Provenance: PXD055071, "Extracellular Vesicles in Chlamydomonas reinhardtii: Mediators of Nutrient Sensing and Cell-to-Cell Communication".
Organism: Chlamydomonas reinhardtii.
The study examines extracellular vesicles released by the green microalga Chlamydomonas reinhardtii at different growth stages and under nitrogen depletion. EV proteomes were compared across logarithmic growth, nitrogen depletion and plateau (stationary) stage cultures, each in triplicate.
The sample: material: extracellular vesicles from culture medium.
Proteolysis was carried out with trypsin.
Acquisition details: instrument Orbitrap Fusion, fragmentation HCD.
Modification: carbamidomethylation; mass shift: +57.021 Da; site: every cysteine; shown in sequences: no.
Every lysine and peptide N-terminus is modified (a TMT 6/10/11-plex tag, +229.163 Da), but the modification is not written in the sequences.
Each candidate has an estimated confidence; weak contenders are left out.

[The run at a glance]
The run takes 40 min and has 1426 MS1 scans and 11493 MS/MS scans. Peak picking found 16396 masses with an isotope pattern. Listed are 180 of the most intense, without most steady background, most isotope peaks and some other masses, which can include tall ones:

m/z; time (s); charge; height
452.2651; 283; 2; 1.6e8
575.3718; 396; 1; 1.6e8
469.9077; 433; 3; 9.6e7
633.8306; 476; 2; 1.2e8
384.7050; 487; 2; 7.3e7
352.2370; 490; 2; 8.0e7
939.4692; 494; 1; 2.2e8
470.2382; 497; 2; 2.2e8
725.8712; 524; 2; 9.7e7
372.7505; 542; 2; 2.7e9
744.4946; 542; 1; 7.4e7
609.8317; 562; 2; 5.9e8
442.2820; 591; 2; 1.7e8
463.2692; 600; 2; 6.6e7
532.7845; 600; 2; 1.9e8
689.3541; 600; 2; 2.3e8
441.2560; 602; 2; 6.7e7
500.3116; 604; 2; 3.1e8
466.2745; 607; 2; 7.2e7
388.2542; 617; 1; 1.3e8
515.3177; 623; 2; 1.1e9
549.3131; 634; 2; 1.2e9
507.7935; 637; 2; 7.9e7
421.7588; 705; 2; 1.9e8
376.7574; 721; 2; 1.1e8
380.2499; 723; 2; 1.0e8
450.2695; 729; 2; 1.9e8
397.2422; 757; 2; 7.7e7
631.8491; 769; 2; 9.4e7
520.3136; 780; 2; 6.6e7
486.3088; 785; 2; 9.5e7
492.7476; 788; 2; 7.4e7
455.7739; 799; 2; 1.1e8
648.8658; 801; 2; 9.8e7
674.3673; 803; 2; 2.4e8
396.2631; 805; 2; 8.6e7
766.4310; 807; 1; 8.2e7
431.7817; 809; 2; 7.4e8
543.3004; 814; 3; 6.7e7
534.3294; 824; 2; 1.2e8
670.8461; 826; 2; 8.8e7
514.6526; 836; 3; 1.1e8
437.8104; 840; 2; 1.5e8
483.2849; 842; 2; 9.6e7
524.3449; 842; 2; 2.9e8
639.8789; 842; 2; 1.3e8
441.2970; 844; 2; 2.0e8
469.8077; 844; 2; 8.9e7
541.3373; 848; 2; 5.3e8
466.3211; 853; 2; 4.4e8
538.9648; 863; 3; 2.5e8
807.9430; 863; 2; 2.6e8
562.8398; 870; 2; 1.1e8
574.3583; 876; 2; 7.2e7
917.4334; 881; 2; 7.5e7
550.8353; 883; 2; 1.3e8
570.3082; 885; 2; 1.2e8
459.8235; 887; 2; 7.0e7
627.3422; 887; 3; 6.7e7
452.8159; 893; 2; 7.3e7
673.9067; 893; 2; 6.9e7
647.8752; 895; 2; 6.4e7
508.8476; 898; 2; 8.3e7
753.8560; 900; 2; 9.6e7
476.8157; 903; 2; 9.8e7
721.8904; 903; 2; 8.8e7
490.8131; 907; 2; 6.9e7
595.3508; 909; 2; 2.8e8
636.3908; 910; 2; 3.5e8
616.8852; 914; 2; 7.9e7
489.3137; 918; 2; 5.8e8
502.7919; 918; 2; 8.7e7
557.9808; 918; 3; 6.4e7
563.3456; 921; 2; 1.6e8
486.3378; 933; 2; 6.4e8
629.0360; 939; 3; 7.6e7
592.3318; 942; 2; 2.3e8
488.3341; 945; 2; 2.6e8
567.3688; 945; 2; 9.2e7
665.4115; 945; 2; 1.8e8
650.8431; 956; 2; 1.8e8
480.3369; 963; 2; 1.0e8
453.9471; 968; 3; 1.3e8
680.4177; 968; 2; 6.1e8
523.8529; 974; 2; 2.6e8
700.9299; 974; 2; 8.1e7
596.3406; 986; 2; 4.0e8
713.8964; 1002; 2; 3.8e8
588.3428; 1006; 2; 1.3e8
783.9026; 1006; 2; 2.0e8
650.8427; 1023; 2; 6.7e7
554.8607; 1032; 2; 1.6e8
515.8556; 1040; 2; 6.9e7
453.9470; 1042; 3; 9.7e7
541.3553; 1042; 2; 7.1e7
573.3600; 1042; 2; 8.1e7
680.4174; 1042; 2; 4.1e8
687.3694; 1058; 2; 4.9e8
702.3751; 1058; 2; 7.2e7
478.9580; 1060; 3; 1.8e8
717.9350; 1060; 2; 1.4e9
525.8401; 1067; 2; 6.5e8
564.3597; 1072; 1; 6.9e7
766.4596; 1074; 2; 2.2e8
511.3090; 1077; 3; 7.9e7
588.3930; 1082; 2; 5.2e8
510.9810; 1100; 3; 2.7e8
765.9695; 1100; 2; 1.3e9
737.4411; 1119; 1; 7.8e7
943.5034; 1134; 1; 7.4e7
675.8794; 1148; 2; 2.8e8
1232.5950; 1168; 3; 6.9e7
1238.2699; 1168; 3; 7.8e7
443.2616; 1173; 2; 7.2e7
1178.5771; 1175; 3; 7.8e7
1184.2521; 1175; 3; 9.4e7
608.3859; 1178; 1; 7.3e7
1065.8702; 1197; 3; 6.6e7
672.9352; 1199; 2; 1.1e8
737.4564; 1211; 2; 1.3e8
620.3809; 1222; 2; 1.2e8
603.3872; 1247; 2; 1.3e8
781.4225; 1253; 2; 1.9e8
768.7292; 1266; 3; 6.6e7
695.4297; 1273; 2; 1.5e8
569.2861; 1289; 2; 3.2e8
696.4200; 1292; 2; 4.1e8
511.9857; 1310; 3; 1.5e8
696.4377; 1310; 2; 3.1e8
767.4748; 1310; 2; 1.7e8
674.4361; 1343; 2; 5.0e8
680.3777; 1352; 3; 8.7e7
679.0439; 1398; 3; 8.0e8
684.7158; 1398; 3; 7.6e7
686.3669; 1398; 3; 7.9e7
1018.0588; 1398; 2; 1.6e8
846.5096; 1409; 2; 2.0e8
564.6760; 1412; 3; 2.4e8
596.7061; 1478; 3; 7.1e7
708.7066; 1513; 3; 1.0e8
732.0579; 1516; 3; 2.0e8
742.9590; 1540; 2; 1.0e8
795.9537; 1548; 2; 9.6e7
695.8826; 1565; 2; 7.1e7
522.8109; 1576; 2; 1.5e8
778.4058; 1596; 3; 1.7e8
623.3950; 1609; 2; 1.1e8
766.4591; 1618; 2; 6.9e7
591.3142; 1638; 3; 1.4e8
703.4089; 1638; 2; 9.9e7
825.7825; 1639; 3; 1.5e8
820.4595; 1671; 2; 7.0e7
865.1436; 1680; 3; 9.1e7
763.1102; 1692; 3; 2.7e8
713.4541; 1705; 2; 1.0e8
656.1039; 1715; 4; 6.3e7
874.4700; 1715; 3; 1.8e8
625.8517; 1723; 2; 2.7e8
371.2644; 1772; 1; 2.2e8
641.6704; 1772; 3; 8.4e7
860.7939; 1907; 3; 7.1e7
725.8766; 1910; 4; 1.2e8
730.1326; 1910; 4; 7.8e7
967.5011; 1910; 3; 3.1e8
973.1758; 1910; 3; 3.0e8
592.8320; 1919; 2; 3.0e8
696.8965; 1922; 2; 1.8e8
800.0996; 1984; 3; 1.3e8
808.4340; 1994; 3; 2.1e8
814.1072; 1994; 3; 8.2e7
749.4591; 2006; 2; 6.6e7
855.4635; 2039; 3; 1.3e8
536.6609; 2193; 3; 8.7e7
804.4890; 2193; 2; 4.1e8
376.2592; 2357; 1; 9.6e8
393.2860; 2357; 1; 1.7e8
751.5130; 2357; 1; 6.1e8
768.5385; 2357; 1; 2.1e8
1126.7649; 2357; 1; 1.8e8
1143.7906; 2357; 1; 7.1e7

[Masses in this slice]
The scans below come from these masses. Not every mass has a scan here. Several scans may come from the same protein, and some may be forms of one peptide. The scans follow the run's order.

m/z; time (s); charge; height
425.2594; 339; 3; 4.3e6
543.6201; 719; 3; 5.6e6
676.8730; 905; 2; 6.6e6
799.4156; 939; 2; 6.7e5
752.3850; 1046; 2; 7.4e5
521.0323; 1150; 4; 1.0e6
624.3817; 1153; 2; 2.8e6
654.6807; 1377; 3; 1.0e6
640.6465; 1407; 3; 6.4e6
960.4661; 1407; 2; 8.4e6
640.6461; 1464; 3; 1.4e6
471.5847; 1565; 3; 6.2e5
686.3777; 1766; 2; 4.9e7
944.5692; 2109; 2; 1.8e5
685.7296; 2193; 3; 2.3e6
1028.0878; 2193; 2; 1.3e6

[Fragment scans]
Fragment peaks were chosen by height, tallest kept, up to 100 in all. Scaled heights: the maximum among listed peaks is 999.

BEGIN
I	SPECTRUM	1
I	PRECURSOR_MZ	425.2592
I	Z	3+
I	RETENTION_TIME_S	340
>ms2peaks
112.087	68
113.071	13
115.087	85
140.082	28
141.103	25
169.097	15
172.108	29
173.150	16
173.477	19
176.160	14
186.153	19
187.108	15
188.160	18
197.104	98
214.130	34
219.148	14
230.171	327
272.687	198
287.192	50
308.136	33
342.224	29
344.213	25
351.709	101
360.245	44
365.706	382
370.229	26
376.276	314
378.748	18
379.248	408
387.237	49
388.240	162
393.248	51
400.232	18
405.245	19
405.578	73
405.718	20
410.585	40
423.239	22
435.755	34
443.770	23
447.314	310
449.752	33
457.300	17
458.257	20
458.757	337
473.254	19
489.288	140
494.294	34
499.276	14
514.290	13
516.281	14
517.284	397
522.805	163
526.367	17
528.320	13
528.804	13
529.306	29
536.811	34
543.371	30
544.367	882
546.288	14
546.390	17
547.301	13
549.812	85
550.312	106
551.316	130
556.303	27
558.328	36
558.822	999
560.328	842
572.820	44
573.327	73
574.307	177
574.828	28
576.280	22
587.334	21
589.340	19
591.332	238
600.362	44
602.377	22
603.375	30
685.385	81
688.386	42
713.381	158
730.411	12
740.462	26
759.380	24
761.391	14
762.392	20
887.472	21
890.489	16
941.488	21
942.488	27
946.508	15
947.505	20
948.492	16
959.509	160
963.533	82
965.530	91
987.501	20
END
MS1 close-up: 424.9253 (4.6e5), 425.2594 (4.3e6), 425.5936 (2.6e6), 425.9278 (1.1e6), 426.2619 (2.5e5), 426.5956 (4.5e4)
Match: GTEGRPAK, 99%
Fragment ions:
mz,ion
112.09,immonium R-NH3
141.10,internal-PA-CO
169.10,internal-PA
214.13,internal-GR
230.17,cleaved tag
272.69,y(3)++
287.19,b(1)
342.22,y(4)-NH3++
360.25,a(2)
365.71,b(5)++
370.23,b(2)-H2O
376.28,y(1)
379.25,y(5)++
388.24,b(2)
405.72,b(6)-NH3++
443.77,y(6)++
447.31,y(2)
449.75,b(7)++
489.29,a(3)
494.29,y(7)++
499.28,b(3)-H2O
517.28,b(3)
544.37,y(3)
574.31,b(4)
713.38,b(5)-NH3
730.41,b(5)
740.46,y(5)-NH3

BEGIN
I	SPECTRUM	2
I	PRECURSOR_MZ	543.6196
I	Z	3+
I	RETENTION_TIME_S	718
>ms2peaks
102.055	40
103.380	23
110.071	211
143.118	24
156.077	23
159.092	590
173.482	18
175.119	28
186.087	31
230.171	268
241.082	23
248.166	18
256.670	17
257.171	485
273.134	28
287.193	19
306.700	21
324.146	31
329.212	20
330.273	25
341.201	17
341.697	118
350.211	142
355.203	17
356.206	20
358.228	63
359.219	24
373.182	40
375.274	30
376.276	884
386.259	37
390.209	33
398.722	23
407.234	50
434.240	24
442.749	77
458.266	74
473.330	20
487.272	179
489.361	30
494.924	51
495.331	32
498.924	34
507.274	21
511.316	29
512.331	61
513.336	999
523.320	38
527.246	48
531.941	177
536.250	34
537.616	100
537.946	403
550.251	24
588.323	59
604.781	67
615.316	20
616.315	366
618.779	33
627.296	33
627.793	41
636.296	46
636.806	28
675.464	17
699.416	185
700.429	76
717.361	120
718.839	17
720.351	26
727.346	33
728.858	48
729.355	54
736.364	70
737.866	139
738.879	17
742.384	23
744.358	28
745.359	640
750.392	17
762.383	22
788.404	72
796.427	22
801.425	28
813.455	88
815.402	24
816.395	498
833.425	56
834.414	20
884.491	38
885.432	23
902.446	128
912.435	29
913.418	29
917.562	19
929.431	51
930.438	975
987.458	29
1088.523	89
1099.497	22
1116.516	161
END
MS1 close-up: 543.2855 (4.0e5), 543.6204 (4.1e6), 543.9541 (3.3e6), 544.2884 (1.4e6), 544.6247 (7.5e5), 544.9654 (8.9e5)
Match: GAEEEANWHK, 99%
Fragment ions:
mz,ion
102.06,immonium E
110.07,immonium H
159.09,immonium W
186.09,internal-AN
230.17,cleaved tag
257.17,y(2)++
287.19,b(1)
324.15,internal-WH
341.70,y(3)-NH3++
350.21,y(3)++
358.23,b(2)
376.28,y(1)
398.72,y(4)-NH3++
407.23,y(4)++
434.24,y(5)-NH3++
442.75,y(5)++
487.27,b(3)
507.27,y(6)++
513.34,y(2)
537.62,precursor-H2O+++
537.95,precursor-NH3+++
588.32,a(4)
616.32,b(4)
618.78,b(9)-NH3++
627.30,b(9)++
627.79,b(9)++ 13C
699.42,y(3)
717.36,a(5)
727.35,b(5)-H2O
745.36,b(5)
788.40,a(6)
796.43,y(4)-NH3
813.46,y(4)
816.40,b(6)
884.49,y(5)
902.45,a(7)
912.44,b(7)-H2O
913.42,b(7)-NH3
930.44,b(7)
1088.52,a(8)
1099.50,b(8)-NH3
1116.52,b(8)

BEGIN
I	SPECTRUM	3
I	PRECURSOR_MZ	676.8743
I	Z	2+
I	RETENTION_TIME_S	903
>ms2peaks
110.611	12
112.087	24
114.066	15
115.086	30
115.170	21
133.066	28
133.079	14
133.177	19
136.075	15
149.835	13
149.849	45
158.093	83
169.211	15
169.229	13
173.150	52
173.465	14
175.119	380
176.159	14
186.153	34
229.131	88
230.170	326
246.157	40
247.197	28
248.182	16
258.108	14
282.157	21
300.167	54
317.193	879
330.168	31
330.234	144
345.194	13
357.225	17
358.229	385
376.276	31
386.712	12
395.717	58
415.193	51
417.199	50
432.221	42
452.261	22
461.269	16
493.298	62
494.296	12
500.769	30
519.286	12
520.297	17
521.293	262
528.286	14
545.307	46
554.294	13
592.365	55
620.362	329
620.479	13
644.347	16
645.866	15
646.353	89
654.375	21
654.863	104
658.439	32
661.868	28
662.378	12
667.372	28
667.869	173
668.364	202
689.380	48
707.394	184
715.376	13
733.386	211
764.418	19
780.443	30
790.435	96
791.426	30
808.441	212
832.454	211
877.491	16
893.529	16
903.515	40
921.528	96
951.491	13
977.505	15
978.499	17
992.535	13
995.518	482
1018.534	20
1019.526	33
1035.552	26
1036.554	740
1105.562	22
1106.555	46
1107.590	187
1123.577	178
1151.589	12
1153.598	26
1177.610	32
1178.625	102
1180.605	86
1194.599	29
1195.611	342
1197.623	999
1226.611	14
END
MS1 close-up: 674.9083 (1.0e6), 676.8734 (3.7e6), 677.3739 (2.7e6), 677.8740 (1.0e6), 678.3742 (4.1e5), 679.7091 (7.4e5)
Match: QYVSTLDAAR, 99%
Fragment ions:
mz,ion
112.09,immonium R-NH3
136.08,immonium Y
158.09,y(1)-NH3
175.12,y(1)
229.13,y(2)-NH3
230.17,cleaved tag
246.16,y(2)
258.11,internal-DAA
300.17,y(3)-NH3
317.19,y(3)
330.17,internal-TLD
330.23,a(1)
358.23,b(1)
415.19,y(4)-NH3
417.20,internal-STLD
432.22,y(4)
493.30,a(2)
521.29,b(2)
545.31,y(5)
592.37,a(3)
620.36,b(3)
646.35,y(6)
667.87,precursor-H2O++
668.36,precursor-NH3++
689.38,b(4)-H2O
707.39,b(4)
715.38,y(7)-H2O
733.39,y(7)
780.44,a(5)
790.44,b(5)-H2O
808.44,b(5)
832.45,y(8)
893.53,a(6)
903.52,b(6)-H2O
921.53,b(6)
977.51,y(9)-H2O
978.50,y(9)-NH3
995.52,y(9)
1018.53,b(7)-H2O
1019.53,b(7)-NH3
1036.55,b(7)
1107.59,b(8)
1178.63,b(9)

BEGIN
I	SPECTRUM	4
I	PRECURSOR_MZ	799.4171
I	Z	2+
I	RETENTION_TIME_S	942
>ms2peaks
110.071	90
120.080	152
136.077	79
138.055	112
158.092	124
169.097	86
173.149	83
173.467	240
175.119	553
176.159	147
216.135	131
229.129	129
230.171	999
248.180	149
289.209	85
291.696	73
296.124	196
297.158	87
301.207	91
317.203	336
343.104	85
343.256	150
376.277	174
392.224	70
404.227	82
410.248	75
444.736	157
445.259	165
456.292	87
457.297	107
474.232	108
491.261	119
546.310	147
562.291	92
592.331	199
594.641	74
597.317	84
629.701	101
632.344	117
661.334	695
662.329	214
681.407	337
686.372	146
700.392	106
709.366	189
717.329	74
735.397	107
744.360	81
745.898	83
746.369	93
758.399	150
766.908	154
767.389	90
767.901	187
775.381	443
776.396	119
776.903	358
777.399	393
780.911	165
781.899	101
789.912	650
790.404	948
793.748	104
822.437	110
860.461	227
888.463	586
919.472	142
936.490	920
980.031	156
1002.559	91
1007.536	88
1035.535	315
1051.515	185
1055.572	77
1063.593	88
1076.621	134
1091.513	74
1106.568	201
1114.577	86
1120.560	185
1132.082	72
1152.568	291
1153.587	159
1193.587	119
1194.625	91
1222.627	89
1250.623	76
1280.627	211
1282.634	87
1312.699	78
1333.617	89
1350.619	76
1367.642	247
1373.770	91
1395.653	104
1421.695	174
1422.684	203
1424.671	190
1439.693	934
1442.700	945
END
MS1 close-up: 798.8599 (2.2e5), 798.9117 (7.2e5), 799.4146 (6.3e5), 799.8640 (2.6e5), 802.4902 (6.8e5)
Match: SQTDNLFASGTAR with an M+1 precursor, 99%
Fragment ions:
mz,ion
120.08,immonium F
158.09,y(1)-NH3
175.12,y(1)
229.13,y(2)-NH3
230.17,cleaved tag
289.21,a(1)
317.20,b(1)
404.23,y(4)
445.26,b(2)
474.23,y(5)-NH3
491.26,y(5)
546.31,b(3)
562.29,y(6)
661.33,b(4)
709.37,y(7)
775.38,b(5)
789.91,precursor-H2O++
790.40,precursor-NH3++
822.44,y(8)
888.46,b(6)
919.47,y(9)-NH3
936.49,y(9)
1007.54,a(7)
1035.54,b(7)
1051.52,y(10)
1106.57,b(8)
1152.57,y(11)
1193.59,b(9)
1222.63,a(10)
1250.62,b(10)
1280.63,y(12)
1422.68,b(12)

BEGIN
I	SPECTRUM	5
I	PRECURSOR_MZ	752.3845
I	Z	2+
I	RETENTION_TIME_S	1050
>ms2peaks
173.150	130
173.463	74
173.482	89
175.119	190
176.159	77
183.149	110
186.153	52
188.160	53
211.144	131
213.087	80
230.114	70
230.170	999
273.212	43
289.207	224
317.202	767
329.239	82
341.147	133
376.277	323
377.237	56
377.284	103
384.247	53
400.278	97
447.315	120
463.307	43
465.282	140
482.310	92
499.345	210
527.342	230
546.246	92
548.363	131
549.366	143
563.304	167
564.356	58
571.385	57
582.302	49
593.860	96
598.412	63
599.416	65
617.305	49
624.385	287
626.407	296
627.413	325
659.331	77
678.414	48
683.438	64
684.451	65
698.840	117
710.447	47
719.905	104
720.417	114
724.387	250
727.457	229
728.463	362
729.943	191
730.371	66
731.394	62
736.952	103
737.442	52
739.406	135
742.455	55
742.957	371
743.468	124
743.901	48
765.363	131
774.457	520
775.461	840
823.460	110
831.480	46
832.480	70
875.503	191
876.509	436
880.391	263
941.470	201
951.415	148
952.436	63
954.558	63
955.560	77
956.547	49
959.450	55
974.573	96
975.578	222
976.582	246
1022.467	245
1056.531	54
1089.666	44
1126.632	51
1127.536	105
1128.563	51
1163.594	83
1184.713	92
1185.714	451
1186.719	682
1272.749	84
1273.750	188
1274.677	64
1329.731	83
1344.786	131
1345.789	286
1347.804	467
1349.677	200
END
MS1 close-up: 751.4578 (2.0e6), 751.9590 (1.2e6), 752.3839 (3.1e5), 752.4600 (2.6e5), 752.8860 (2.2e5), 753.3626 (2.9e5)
Match: FADSDDAAPPIR, 90%
Fragment ions:
mz,ion
175.12,y(1)
230.17,cleaved tag
377.24,b(1)
465.28,y(4)-NH3
482.31,y(4)
563.30,b(3)
624.39,y(6)
739.41,y(7)
765.36,b(5)
880.39,b(6)
941.47,y(9)
1022.47,b(8)
1127.54,y(11)
Looks chimeric with: SPIVTPETAK, charge 2, m/z 750.96; its peaks: y(1) 376.28, y(2) 447.32, b(3) 527.34, y(3) 548.36, b(4) 626.41, b(5) 727.46, y(5) 774.46, y(6) 875.50, y(7) 974.57, y(9) 1184.71

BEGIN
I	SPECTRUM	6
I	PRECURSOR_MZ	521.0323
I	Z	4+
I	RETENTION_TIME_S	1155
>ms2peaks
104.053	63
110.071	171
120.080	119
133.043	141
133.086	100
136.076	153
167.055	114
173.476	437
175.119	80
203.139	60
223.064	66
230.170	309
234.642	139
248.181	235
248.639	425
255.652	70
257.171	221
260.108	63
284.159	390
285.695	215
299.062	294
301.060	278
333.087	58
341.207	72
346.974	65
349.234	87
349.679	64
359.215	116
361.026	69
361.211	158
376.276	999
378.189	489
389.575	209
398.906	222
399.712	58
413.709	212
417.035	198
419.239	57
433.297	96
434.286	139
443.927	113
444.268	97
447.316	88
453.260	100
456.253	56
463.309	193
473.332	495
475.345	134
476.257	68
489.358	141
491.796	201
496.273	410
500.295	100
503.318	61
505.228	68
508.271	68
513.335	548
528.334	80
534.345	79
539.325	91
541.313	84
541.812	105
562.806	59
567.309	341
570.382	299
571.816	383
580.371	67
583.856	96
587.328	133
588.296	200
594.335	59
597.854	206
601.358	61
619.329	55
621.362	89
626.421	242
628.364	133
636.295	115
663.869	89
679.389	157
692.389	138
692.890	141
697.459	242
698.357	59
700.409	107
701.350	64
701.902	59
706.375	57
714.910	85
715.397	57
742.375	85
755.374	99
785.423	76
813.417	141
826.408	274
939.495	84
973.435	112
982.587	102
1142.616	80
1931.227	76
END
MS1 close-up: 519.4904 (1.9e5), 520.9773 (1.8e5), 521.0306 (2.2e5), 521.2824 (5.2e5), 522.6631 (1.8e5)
Match: EHAMGAICN[Deamidated]GIALHK, 99%
Fragment ions:
mz,ion
104.05,immonium M
110.07,immonium H
133.04,immonium C(cam)
230.17,cleaved tag
248.64,b(2)++
257.17,y(2)++
260.11,internal-AMG
284.16,b(3)++
333.09,internal-CN[Deamidated]G
349.23,y(4)++
349.68,b(4)++
359.22,b(1)
376.28,y(1)
378.19,b(5)++
413.71,b(6)++
419.24,y(9)+++
434.29,y(6)++
491.80,y(7)++
496.27,b(2)
513.34,y(2)
567.31,b(3)
571.82,y(8)++
626.42,y(3)
628.36,y(9)++
636.30,b(10)++
663.87,y(10)++
692.39,y(11)++
692.89,y(11)++ 13C
697.46,y(4)
698.36,b(4)
755.37,b(5)
826.41,b(6)
939.50,b(7)
982.59,y(7)
1142.62,y(8)

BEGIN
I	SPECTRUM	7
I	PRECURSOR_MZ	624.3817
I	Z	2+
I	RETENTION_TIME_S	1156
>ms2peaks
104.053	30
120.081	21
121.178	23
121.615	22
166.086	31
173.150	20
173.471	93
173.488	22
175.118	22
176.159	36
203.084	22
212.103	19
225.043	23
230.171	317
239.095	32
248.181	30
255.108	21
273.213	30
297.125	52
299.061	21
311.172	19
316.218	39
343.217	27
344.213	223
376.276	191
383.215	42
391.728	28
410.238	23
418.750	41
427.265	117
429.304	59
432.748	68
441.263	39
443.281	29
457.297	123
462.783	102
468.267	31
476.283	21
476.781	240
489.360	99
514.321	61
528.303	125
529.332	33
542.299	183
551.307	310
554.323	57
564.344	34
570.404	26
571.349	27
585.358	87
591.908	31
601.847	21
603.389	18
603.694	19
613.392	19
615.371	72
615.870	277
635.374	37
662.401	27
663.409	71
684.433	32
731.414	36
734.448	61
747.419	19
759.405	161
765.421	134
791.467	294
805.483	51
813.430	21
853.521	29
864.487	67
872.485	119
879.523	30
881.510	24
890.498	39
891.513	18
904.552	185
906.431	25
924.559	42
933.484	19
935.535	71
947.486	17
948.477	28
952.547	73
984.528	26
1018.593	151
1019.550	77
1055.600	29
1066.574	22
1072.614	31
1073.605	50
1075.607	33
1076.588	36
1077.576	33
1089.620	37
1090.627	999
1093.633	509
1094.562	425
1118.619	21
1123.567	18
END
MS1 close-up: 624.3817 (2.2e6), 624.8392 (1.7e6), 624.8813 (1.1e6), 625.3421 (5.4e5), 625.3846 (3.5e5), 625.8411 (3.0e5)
Match: unknown

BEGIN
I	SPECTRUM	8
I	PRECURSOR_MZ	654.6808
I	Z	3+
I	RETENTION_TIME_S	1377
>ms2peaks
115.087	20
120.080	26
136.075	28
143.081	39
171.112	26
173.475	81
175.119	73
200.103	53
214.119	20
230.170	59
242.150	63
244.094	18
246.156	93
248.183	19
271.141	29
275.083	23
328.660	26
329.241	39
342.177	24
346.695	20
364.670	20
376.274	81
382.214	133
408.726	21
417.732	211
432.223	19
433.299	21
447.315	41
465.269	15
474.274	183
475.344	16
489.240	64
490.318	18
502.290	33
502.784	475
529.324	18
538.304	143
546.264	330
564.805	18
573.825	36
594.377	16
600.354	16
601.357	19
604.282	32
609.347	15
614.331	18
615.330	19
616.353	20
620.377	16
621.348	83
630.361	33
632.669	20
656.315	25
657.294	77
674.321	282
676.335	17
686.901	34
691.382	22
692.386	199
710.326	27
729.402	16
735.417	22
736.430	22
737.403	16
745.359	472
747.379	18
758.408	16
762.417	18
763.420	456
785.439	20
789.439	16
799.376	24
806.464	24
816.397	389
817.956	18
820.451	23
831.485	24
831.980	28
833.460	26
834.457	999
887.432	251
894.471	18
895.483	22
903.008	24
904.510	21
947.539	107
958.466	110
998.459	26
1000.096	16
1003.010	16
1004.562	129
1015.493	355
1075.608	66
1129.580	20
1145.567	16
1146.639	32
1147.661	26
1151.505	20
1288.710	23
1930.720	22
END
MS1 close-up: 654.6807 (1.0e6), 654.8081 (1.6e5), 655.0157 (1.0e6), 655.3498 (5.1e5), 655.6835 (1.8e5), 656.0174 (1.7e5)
Match: VYEAAALGAAAAQGGGEAR, 99%
Fragment ions:
mz,ion
115.09,internal-AA-CO
136.08,immonium Y
143.08,internal-AA
171.11,internal-LG
175.12,y(1)
200.10,internal-AQ
214.12,internal-AAA
230.17,cleaved tag
242.15,internal-ALG
244.09,internal-GGE
246.16,y(2)
271.14,internal-AAQ
328.66,y(7)-H2O++
329.24,b(1)
342.18,internal-AAAQ
364.67,y(8)-NH3++
432.22,y(4)
489.24,y(5)
546.26,y(6)
621.35,b(3)
656.32,y(7)-H2O
657.29,y(7)-NH3
674.32,y(7)
692.39,b(4)
745.36,y(8)
763.42,b(5)
799.38,y(9)-NH3
806.46,a(6)
816.40,y(9)
834.46,b(6)
887.43,y(10)
947.54,b(7)
958.47,y(11)
998.46,y(12)-NH3
1004.56,b(8)
1015.49,y(12)
1075.61,b(9)
1146.64,b(10)
1288.71,b(12)

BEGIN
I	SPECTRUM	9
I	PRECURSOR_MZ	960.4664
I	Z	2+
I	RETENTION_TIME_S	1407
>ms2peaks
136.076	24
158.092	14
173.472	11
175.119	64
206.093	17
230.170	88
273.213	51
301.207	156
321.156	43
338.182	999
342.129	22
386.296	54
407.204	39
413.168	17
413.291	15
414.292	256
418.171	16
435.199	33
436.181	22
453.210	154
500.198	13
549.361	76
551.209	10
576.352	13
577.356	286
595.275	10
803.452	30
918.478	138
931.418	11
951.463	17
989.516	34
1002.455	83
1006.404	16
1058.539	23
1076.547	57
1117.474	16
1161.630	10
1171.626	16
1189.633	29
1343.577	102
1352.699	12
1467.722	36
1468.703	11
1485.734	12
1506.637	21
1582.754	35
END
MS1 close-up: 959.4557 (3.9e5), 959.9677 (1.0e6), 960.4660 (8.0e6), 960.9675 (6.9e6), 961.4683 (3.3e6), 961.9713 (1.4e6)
Match: ALYPEDASIYDN[Deamidated]YR, 99%
Fragment ions:
mz,ion
136.08,immonium Y
158.09,y(1)-NH3
175.12,y(1)
230.17,cleaved tag
273.21,a(1)
301.21,b(1)
321.16,y(2)-NH3
338.18,y(2)
342.13,internal-PED
386.30,a(2)
413.17,internal-PEDA
414.29,b(2)
435.20,y(3)-H2O
436.18,y(3)-NH3
453.21,y(3)
500.20,internal-PEDAS
549.36,a(3)
551.21,y(4)-NH3
577.36,b(3)
803.45,b(5)
918.48,b(6)
931.42,y(7)
951.46,precursor-H2O++
989.52,b(7)
1002.46,y(8)
1058.54,b(8)-H2O
1076.55,b(8)
1117.47,y(9)
1161.63,a(9)
1171.63,b(9)-H2O
1189.63,b(9)
1343.58,y(11)
1352.70,b(10)
1467.72,b(11)
1506.64,y(12)
1582.75,b(12)

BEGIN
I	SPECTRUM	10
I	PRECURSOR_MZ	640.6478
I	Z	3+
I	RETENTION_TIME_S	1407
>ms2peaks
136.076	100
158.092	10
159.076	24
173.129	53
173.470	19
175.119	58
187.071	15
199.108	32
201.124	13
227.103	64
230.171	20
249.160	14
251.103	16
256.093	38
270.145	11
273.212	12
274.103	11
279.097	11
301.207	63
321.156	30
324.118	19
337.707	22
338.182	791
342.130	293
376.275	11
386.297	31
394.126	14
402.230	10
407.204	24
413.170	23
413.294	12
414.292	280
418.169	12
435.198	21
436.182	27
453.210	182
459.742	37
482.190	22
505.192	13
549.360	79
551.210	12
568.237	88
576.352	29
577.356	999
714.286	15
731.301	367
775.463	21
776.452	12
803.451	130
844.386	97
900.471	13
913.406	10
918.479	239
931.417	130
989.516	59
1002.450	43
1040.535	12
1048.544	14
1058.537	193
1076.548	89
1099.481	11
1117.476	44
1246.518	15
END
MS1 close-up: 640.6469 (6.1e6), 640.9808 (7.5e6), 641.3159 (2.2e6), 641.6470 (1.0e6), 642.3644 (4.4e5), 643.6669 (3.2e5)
Same neutral mass as scan 9, at another charge and at about the same time. Recurring here: scan 9's b(7), b(8), y(1), y(2), y(3), y(7), y(8) and y(9).
Match: ALYPEDASIYDN[Deamidated]YR, 99%
Fragment ions:
mz,ion
136.08,immonium Y
158.09,y(1)-NH3
159.08,internal-AS
173.13,internal-SI-CO
175.12,y(1)
187.07,internal-DA
199.11,internal-PE-CO
201.12,internal-SI
227.10,internal-PE
230.17,cleaved tag
251.10,internal-YD-CO
256.09,internal-DAS-H2O
273.21,a(1)
274.10,internal-DAS
279.10,internal-YD
301.21,b(1)
321.16,y(2)-NH3
324.12,internal-PED-H2O
338.18,y(2)
342.13,internal-PED
386.30,a(2)
394.13,internal-YDN[Deamidated]
413.17,internal-PEDA
414.29,b(2)
435.20,y(3)-H2O
436.18,y(3)-NH3
453.21,y(3)
505.19,internal-YPED
549.36,a(3)
551.21,y(4)-NH3
568.24,y(4)
577.36,b(3)
731.30,y(5)
803.45,b(5)
844.39,y(6)
900.47,b(6)-H2O
913.41,y(7)-H2O
918.48,b(6)
931.42,y(7)
989.52,b(7)
1002.45,y(8)
1058.54,b(8)-H2O
1076.55,b(8)
1117.48,y(9)
1246.52,y(10)

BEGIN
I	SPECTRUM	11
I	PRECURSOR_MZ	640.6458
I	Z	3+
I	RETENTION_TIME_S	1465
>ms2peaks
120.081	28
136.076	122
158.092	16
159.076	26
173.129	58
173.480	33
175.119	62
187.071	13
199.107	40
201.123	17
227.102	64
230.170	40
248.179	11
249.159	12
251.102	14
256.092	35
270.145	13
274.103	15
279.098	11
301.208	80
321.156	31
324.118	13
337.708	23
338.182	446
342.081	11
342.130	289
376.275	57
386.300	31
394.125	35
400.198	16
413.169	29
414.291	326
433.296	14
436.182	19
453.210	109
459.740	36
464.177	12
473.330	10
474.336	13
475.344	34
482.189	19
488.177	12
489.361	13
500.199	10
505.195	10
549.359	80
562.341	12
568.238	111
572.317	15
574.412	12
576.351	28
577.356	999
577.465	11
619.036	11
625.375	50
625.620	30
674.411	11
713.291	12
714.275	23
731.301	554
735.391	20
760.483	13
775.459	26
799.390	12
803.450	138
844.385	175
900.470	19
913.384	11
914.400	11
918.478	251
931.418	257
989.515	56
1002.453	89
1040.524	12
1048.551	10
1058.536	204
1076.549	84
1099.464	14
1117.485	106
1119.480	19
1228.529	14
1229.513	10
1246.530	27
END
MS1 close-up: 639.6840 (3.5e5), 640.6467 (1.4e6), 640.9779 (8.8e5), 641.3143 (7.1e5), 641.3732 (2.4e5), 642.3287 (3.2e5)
The same neutral mass as scan 9, in a different charge state. Shared peaks include that scan's b(7), b(8), y(1), y(2), y(3), y(7), y(8) and y(9).
Match: ALYPEDASIYDN[Deamidated]YR, 99%
Fragment ions:
mz,ion
136.08,immonium Y
158.09,y(1)-NH3
159.08,internal-AS
173.13,internal-SI-CO
175.12,y(1)
187.07,internal-DA
199.11,internal-PE-CO
201.12,internal-SI
227.10,internal-PE
230.17,cleaved tag
251.10,internal-YD-CO
256.09,internal-DAS-H2O
274.10,internal-DAS
279.10,internal-YD
301.21,b(1)
321.16,y(2)-NH3
324.12,internal-PED-H2O
338.18,y(2)
342.13,internal-PED
386.30,a(2)
394.13,internal-YDN[Deamidated]
413.17,internal-PEDA
414.29,b(2)
436.18,y(3)-NH3
453.21,y(3)
500.20,internal-PEDAS
505.20,internal-YPED
549.36,a(3)
568.24,y(4)
577.36,b(3)
674.41,b(4)
713.29,y(5)-H2O
714.28,y(5)-NH3
731.30,y(5)
775.46,a(5)
803.45,b(5)
844.39,y(6)
900.47,b(6)-H2O
918.48,b(6)
931.42,y(7)
989.52,b(7)
1002.45,y(8)
1048.55,a(8)
1058.54,b(8)-H2O
1076.55,b(8)
1099.46,y(9)-H2O
1117.49,y(9)
1246.53,y(10)

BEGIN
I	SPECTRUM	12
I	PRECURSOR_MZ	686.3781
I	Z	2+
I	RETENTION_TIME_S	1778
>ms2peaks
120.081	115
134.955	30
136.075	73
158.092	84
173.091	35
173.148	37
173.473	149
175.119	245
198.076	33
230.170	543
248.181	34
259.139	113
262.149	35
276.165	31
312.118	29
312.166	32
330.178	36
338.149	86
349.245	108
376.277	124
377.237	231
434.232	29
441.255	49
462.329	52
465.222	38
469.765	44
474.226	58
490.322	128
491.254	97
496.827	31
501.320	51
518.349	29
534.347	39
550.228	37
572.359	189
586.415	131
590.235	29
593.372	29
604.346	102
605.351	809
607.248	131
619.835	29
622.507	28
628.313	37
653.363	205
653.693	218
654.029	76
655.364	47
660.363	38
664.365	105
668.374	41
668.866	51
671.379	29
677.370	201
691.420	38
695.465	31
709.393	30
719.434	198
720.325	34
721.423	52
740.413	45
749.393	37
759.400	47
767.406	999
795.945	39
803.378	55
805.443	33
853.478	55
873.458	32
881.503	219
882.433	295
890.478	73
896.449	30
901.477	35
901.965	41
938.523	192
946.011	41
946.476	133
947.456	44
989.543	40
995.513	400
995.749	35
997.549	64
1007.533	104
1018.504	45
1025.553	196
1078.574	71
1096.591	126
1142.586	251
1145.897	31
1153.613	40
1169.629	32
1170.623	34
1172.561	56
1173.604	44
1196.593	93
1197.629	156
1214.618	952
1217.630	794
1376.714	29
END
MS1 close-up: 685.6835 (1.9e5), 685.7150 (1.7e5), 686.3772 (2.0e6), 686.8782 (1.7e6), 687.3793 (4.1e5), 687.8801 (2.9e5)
Match: FLDYLGSATR, 99%
Fragment ions:
mz,ion
120.08,immonium F
136.08,immonium Y
158.09,y(1)-NH3
173.09,internal-AT
175.12,y(1)
230.17,cleaved tag
259.14,y(2)-NH3
276.17,y(2)
330.18,y(3)-NH3
349.25,a(1)
377.24,b(1)
434.23,y(4)
462.33,a(2)
474.23,y(5)-NH3
490.32,b(2)
491.25,y(5)
604.35,y(6)
605.35,b(3)
677.37,precursor-H2O++
749.39,y(7)-H2O
767.41,y(7)
881.50,b(5)
882.43,y(8)
938.52,b(6)
995.51,y(9)
1007.53,b(7)-H2O
1025.55,b(7)
1078.57,b(8)-H2O
1096.59,b(8)
1197.63,b(9)

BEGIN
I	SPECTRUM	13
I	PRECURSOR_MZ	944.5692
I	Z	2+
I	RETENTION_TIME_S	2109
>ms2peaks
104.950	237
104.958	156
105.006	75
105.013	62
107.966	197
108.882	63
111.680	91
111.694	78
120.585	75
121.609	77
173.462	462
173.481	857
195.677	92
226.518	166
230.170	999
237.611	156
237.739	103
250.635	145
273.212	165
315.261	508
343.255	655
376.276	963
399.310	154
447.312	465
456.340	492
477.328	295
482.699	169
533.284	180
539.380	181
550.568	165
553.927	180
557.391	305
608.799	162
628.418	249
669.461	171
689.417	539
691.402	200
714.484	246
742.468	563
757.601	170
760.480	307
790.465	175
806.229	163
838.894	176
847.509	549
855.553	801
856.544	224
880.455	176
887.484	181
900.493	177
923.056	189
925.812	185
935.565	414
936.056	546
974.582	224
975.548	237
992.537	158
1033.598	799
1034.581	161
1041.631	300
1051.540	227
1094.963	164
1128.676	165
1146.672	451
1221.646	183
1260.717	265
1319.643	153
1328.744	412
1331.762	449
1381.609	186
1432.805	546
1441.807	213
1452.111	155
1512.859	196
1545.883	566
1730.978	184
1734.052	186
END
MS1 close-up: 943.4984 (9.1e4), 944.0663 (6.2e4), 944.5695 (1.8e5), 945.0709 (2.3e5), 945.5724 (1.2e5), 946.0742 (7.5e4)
Match: ILTANLWSAELAK, 99%
Fragment ions:
mz,ion
230.17,cleaved tag
315.26,a(1)
343.26,b(1)
376.28,y(1)
447.31,y(2)
456.34,b(2)
539.38,b(3)-H2O
557.39,b(3)
628.42,b(4)
742.47,b(5)
760.48,y(5)
847.51,y(6)
855.55,b(6)
935.57,precursor-H2O++
936.06,precursor-NH3++
1033.60,y(7)
1041.63,b(7)
1128.68,b(8)
1146.67,y(8)
1260.72,y(9)
1328.74,b(10)
1331.76,y(10)
1432.81,y(11)
1512.86,b(12)
1545.88,y(12)

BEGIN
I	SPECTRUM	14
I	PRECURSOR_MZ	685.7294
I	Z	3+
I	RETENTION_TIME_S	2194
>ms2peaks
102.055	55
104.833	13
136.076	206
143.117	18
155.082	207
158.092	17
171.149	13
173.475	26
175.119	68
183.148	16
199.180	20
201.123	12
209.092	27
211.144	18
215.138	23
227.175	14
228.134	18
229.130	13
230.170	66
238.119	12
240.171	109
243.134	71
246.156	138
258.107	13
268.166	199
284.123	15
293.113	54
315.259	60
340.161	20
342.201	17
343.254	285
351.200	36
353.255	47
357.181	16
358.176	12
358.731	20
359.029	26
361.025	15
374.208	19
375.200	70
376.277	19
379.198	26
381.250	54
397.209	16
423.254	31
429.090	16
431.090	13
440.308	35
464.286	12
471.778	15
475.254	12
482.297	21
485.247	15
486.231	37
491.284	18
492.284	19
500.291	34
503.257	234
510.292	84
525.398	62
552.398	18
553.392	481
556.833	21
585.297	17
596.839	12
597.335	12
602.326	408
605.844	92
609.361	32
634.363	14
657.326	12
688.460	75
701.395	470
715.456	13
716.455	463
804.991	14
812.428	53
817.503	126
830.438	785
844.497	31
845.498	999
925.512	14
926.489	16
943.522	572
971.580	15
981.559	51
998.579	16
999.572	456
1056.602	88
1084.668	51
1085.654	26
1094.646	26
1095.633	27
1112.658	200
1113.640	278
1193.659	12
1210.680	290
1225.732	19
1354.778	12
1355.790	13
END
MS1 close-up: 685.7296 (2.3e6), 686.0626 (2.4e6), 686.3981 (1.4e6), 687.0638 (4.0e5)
Match: LPIYEPGLLEVVQEAR, 99%
Fragment ions:
mz,ion
102.06,immonium E
136.08,immonium Y
155.08,internal-PG
158.09,y(1)-NH3
175.12,y(1)
183.15,internal-PI-CO
199.18,internal-LL-CO
211.14,internal-PI
215.14,internal-LE-CO
227.18,internal-LL
228.13,internal-VQ
229.13,y(2)-NH3
230.17,cleaved tag
243.13,internal-LE
246.16,y(2)
258.11,internal-QE
268.17,internal-PGL
284.12,internal-EPG
293.11,internal-YE
315.26,a(1)
342.20,internal-LEV
343.25,b(1)
351.20,y(6)++
358.18,y(3)-NH3
374.21,internal-PIY
375.20,y(3)
381.25,internal-PGLL
397.21,internal-EPGL
440.31,b(2)
485.25,y(4)-H2O
486.23,y(4)-NH3
503.26,y(4)
510.29,internal-PGLLE
525.40,a(3)
553.39,b(3)
585.30,y(5)-NH3
596.84,y(11)-H2O++
597.34,y(11)-NH3++
602.33,y(5)
605.84,y(11)++
609.36,internal-PGLLEV
657.33,internal-PIYEPG
688.46,a(4)
701.40,y(6)
716.46,b(4)
812.43,y(7)-H2O
817.50,a(5)
830.44,y(7)
845.50,b(5)
925.51,y(8)-H2O
926.49,y(8)-NH3
943.52,y(8)
971.58,a(7)
981.56,b(7)-H2O
999.57,b(7)
1056.60,y(9)
1084.67,a(8)
1094.65,b(8)-H2O
1112.66,b(8)
1193.66,y(11)-NH3
1210.68,y(11)
1225.73,b(9)
1354.78,b(10)
1355.79,b(10) 13C

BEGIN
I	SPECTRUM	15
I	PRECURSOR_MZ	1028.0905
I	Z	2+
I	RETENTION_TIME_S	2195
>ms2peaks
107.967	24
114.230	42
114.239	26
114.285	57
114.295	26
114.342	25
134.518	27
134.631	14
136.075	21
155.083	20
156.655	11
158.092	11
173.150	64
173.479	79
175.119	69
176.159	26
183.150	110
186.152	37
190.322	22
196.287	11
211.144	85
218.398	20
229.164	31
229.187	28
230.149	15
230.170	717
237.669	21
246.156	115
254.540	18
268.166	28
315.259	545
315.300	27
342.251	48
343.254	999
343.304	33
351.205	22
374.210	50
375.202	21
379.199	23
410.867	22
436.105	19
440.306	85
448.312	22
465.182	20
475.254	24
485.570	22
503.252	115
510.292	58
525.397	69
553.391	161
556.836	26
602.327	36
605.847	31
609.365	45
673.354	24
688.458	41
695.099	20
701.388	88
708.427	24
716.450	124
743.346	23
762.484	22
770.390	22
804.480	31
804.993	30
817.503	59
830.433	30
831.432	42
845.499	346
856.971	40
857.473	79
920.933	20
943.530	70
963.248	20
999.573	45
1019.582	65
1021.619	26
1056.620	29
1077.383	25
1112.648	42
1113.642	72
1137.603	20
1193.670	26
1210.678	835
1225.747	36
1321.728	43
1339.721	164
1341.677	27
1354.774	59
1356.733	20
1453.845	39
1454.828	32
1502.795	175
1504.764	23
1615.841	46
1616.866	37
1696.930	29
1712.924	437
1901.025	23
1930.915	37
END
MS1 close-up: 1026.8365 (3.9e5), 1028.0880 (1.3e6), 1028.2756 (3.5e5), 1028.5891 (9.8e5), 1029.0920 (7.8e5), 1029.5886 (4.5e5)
The same neutral mass as scan 14, in a different charge state and at about the same time. The peaks in common include that scan's y(4), y(5), y(6), y(7), y(8), y(9), y(11) and y(11)++.
Match: LPIYEPGLLEVVQEAR, 99%
Fragment ions:
mz,ion
136.08,immonium Y
155.08,internal-PG
158.09,y(1)-NH3
175.12,y(1)
183.15,internal-PI-CO
211.14,internal-PI
230.17,cleaved tag
246.16,y(2)
268.17,internal-PGL
315.26,a(1)
343.25,b(1)
374.21,internal-PIY
375.20,y(3)
440.31,b(2)
503.25,y(4)
510.29,internal-PGLLE
525.40,a(3)
553.39,b(3)
602.33,y(5)
605.85,y(11)++
609.37,internal-PGLLEV
688.46,a(4)
701.39,y(6)
716.45,b(4)
817.50,a(5)
830.43,y(7)
845.50,b(5)
856.97,y(15)++
857.47,y(15)++ 13C
943.53,y(8)
999.57,b(7)
1019.58,precursor-NH3++
1056.62,y(9)
1112.65,b(8)
1113.64,y(10)
1193.67,y(11)-NH3
1210.68,y(11)
1225.75,b(9)
1321.73,y(12)-H2O
1339.72,y(12)
1354.77,b(10)
1453.85,b(11)
1502.80,y(13)
1615.84,y(14)
1712.92,y(15)

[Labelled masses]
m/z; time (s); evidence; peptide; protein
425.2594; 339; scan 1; GTEGRPAK; Uncharacterized protein (A0A2K3CPG2)
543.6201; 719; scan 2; GAEEEANWHK; transketolase (A8IAN1)
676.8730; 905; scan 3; QYVSTLDAAR; Protein-tyrosine sulfotransferase (A0A2K3DDK1)
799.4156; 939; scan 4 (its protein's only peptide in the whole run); SQTDNLFASGTAR with an M+1 precursor; PDZ domain-containing protein (A0A2K3D3G2) (rests on one peptide)
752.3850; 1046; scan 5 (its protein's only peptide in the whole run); FADSDDAAPPIR; Protein-serine/threonine kinase (A8I520) (rests on one peptide)
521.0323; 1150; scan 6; EHAMGAICN[Deamidated]GIALHK; transketolase (A8IAN1)
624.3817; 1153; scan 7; unlabelled; -
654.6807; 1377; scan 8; VYEAAALGAAAAQGGGEAR; NACHT domain-containing protein (A0A2K3CQG1)
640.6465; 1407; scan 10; ALYPEDASIYDN[Deamidated]YR; Uncharacterized protein (A0A2K3CPG2)
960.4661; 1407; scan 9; ALYPEDASIYDN[Deamidated]YR; Uncharacterized protein (A0A2K3CPG2)
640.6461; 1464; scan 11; ALYPEDASIYDN[Deamidated]YR; Uncharacterized protein (A0A2K3CPG2)
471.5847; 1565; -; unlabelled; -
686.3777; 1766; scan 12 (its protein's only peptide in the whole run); FLDYLGSATR; CHLREDRAFT_190403 (rests on one peptide)
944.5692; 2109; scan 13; ILTANLWSAELAK; UDP-glucose 6-dehydrogenase (A8J914)
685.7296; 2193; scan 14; LPIYEPGLLEVVQEAR; UDP-glucose 6-dehydrogenase (A8J914)
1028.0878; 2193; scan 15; LPIYEPGLLEVVQEAR; UDP-glucose 6-dehydrogenase (A8J914)

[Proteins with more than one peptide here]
- Scans 1, 9, 10 and 11: 2 peptides of Uncharacterized protein (CHLRE_17g708750v5, A0A2K3CPG2). These scans cover residues 109-116 and 293-306 of its 314 residues.
- Scans 2 and 6: 2 peptides of transketolase (CHLRE_02g080200v5, A8IAN1). These scans cover residues 355-364 and 463-477 of its 718 residues.
- Scans 13, 14 and 15: 2 peptides of UDP-glucose 6-dehydrogenase (CHLRE_06g278185v5, A8J914). These scans cover residues 46-61 and 205-217 of its 478 residues.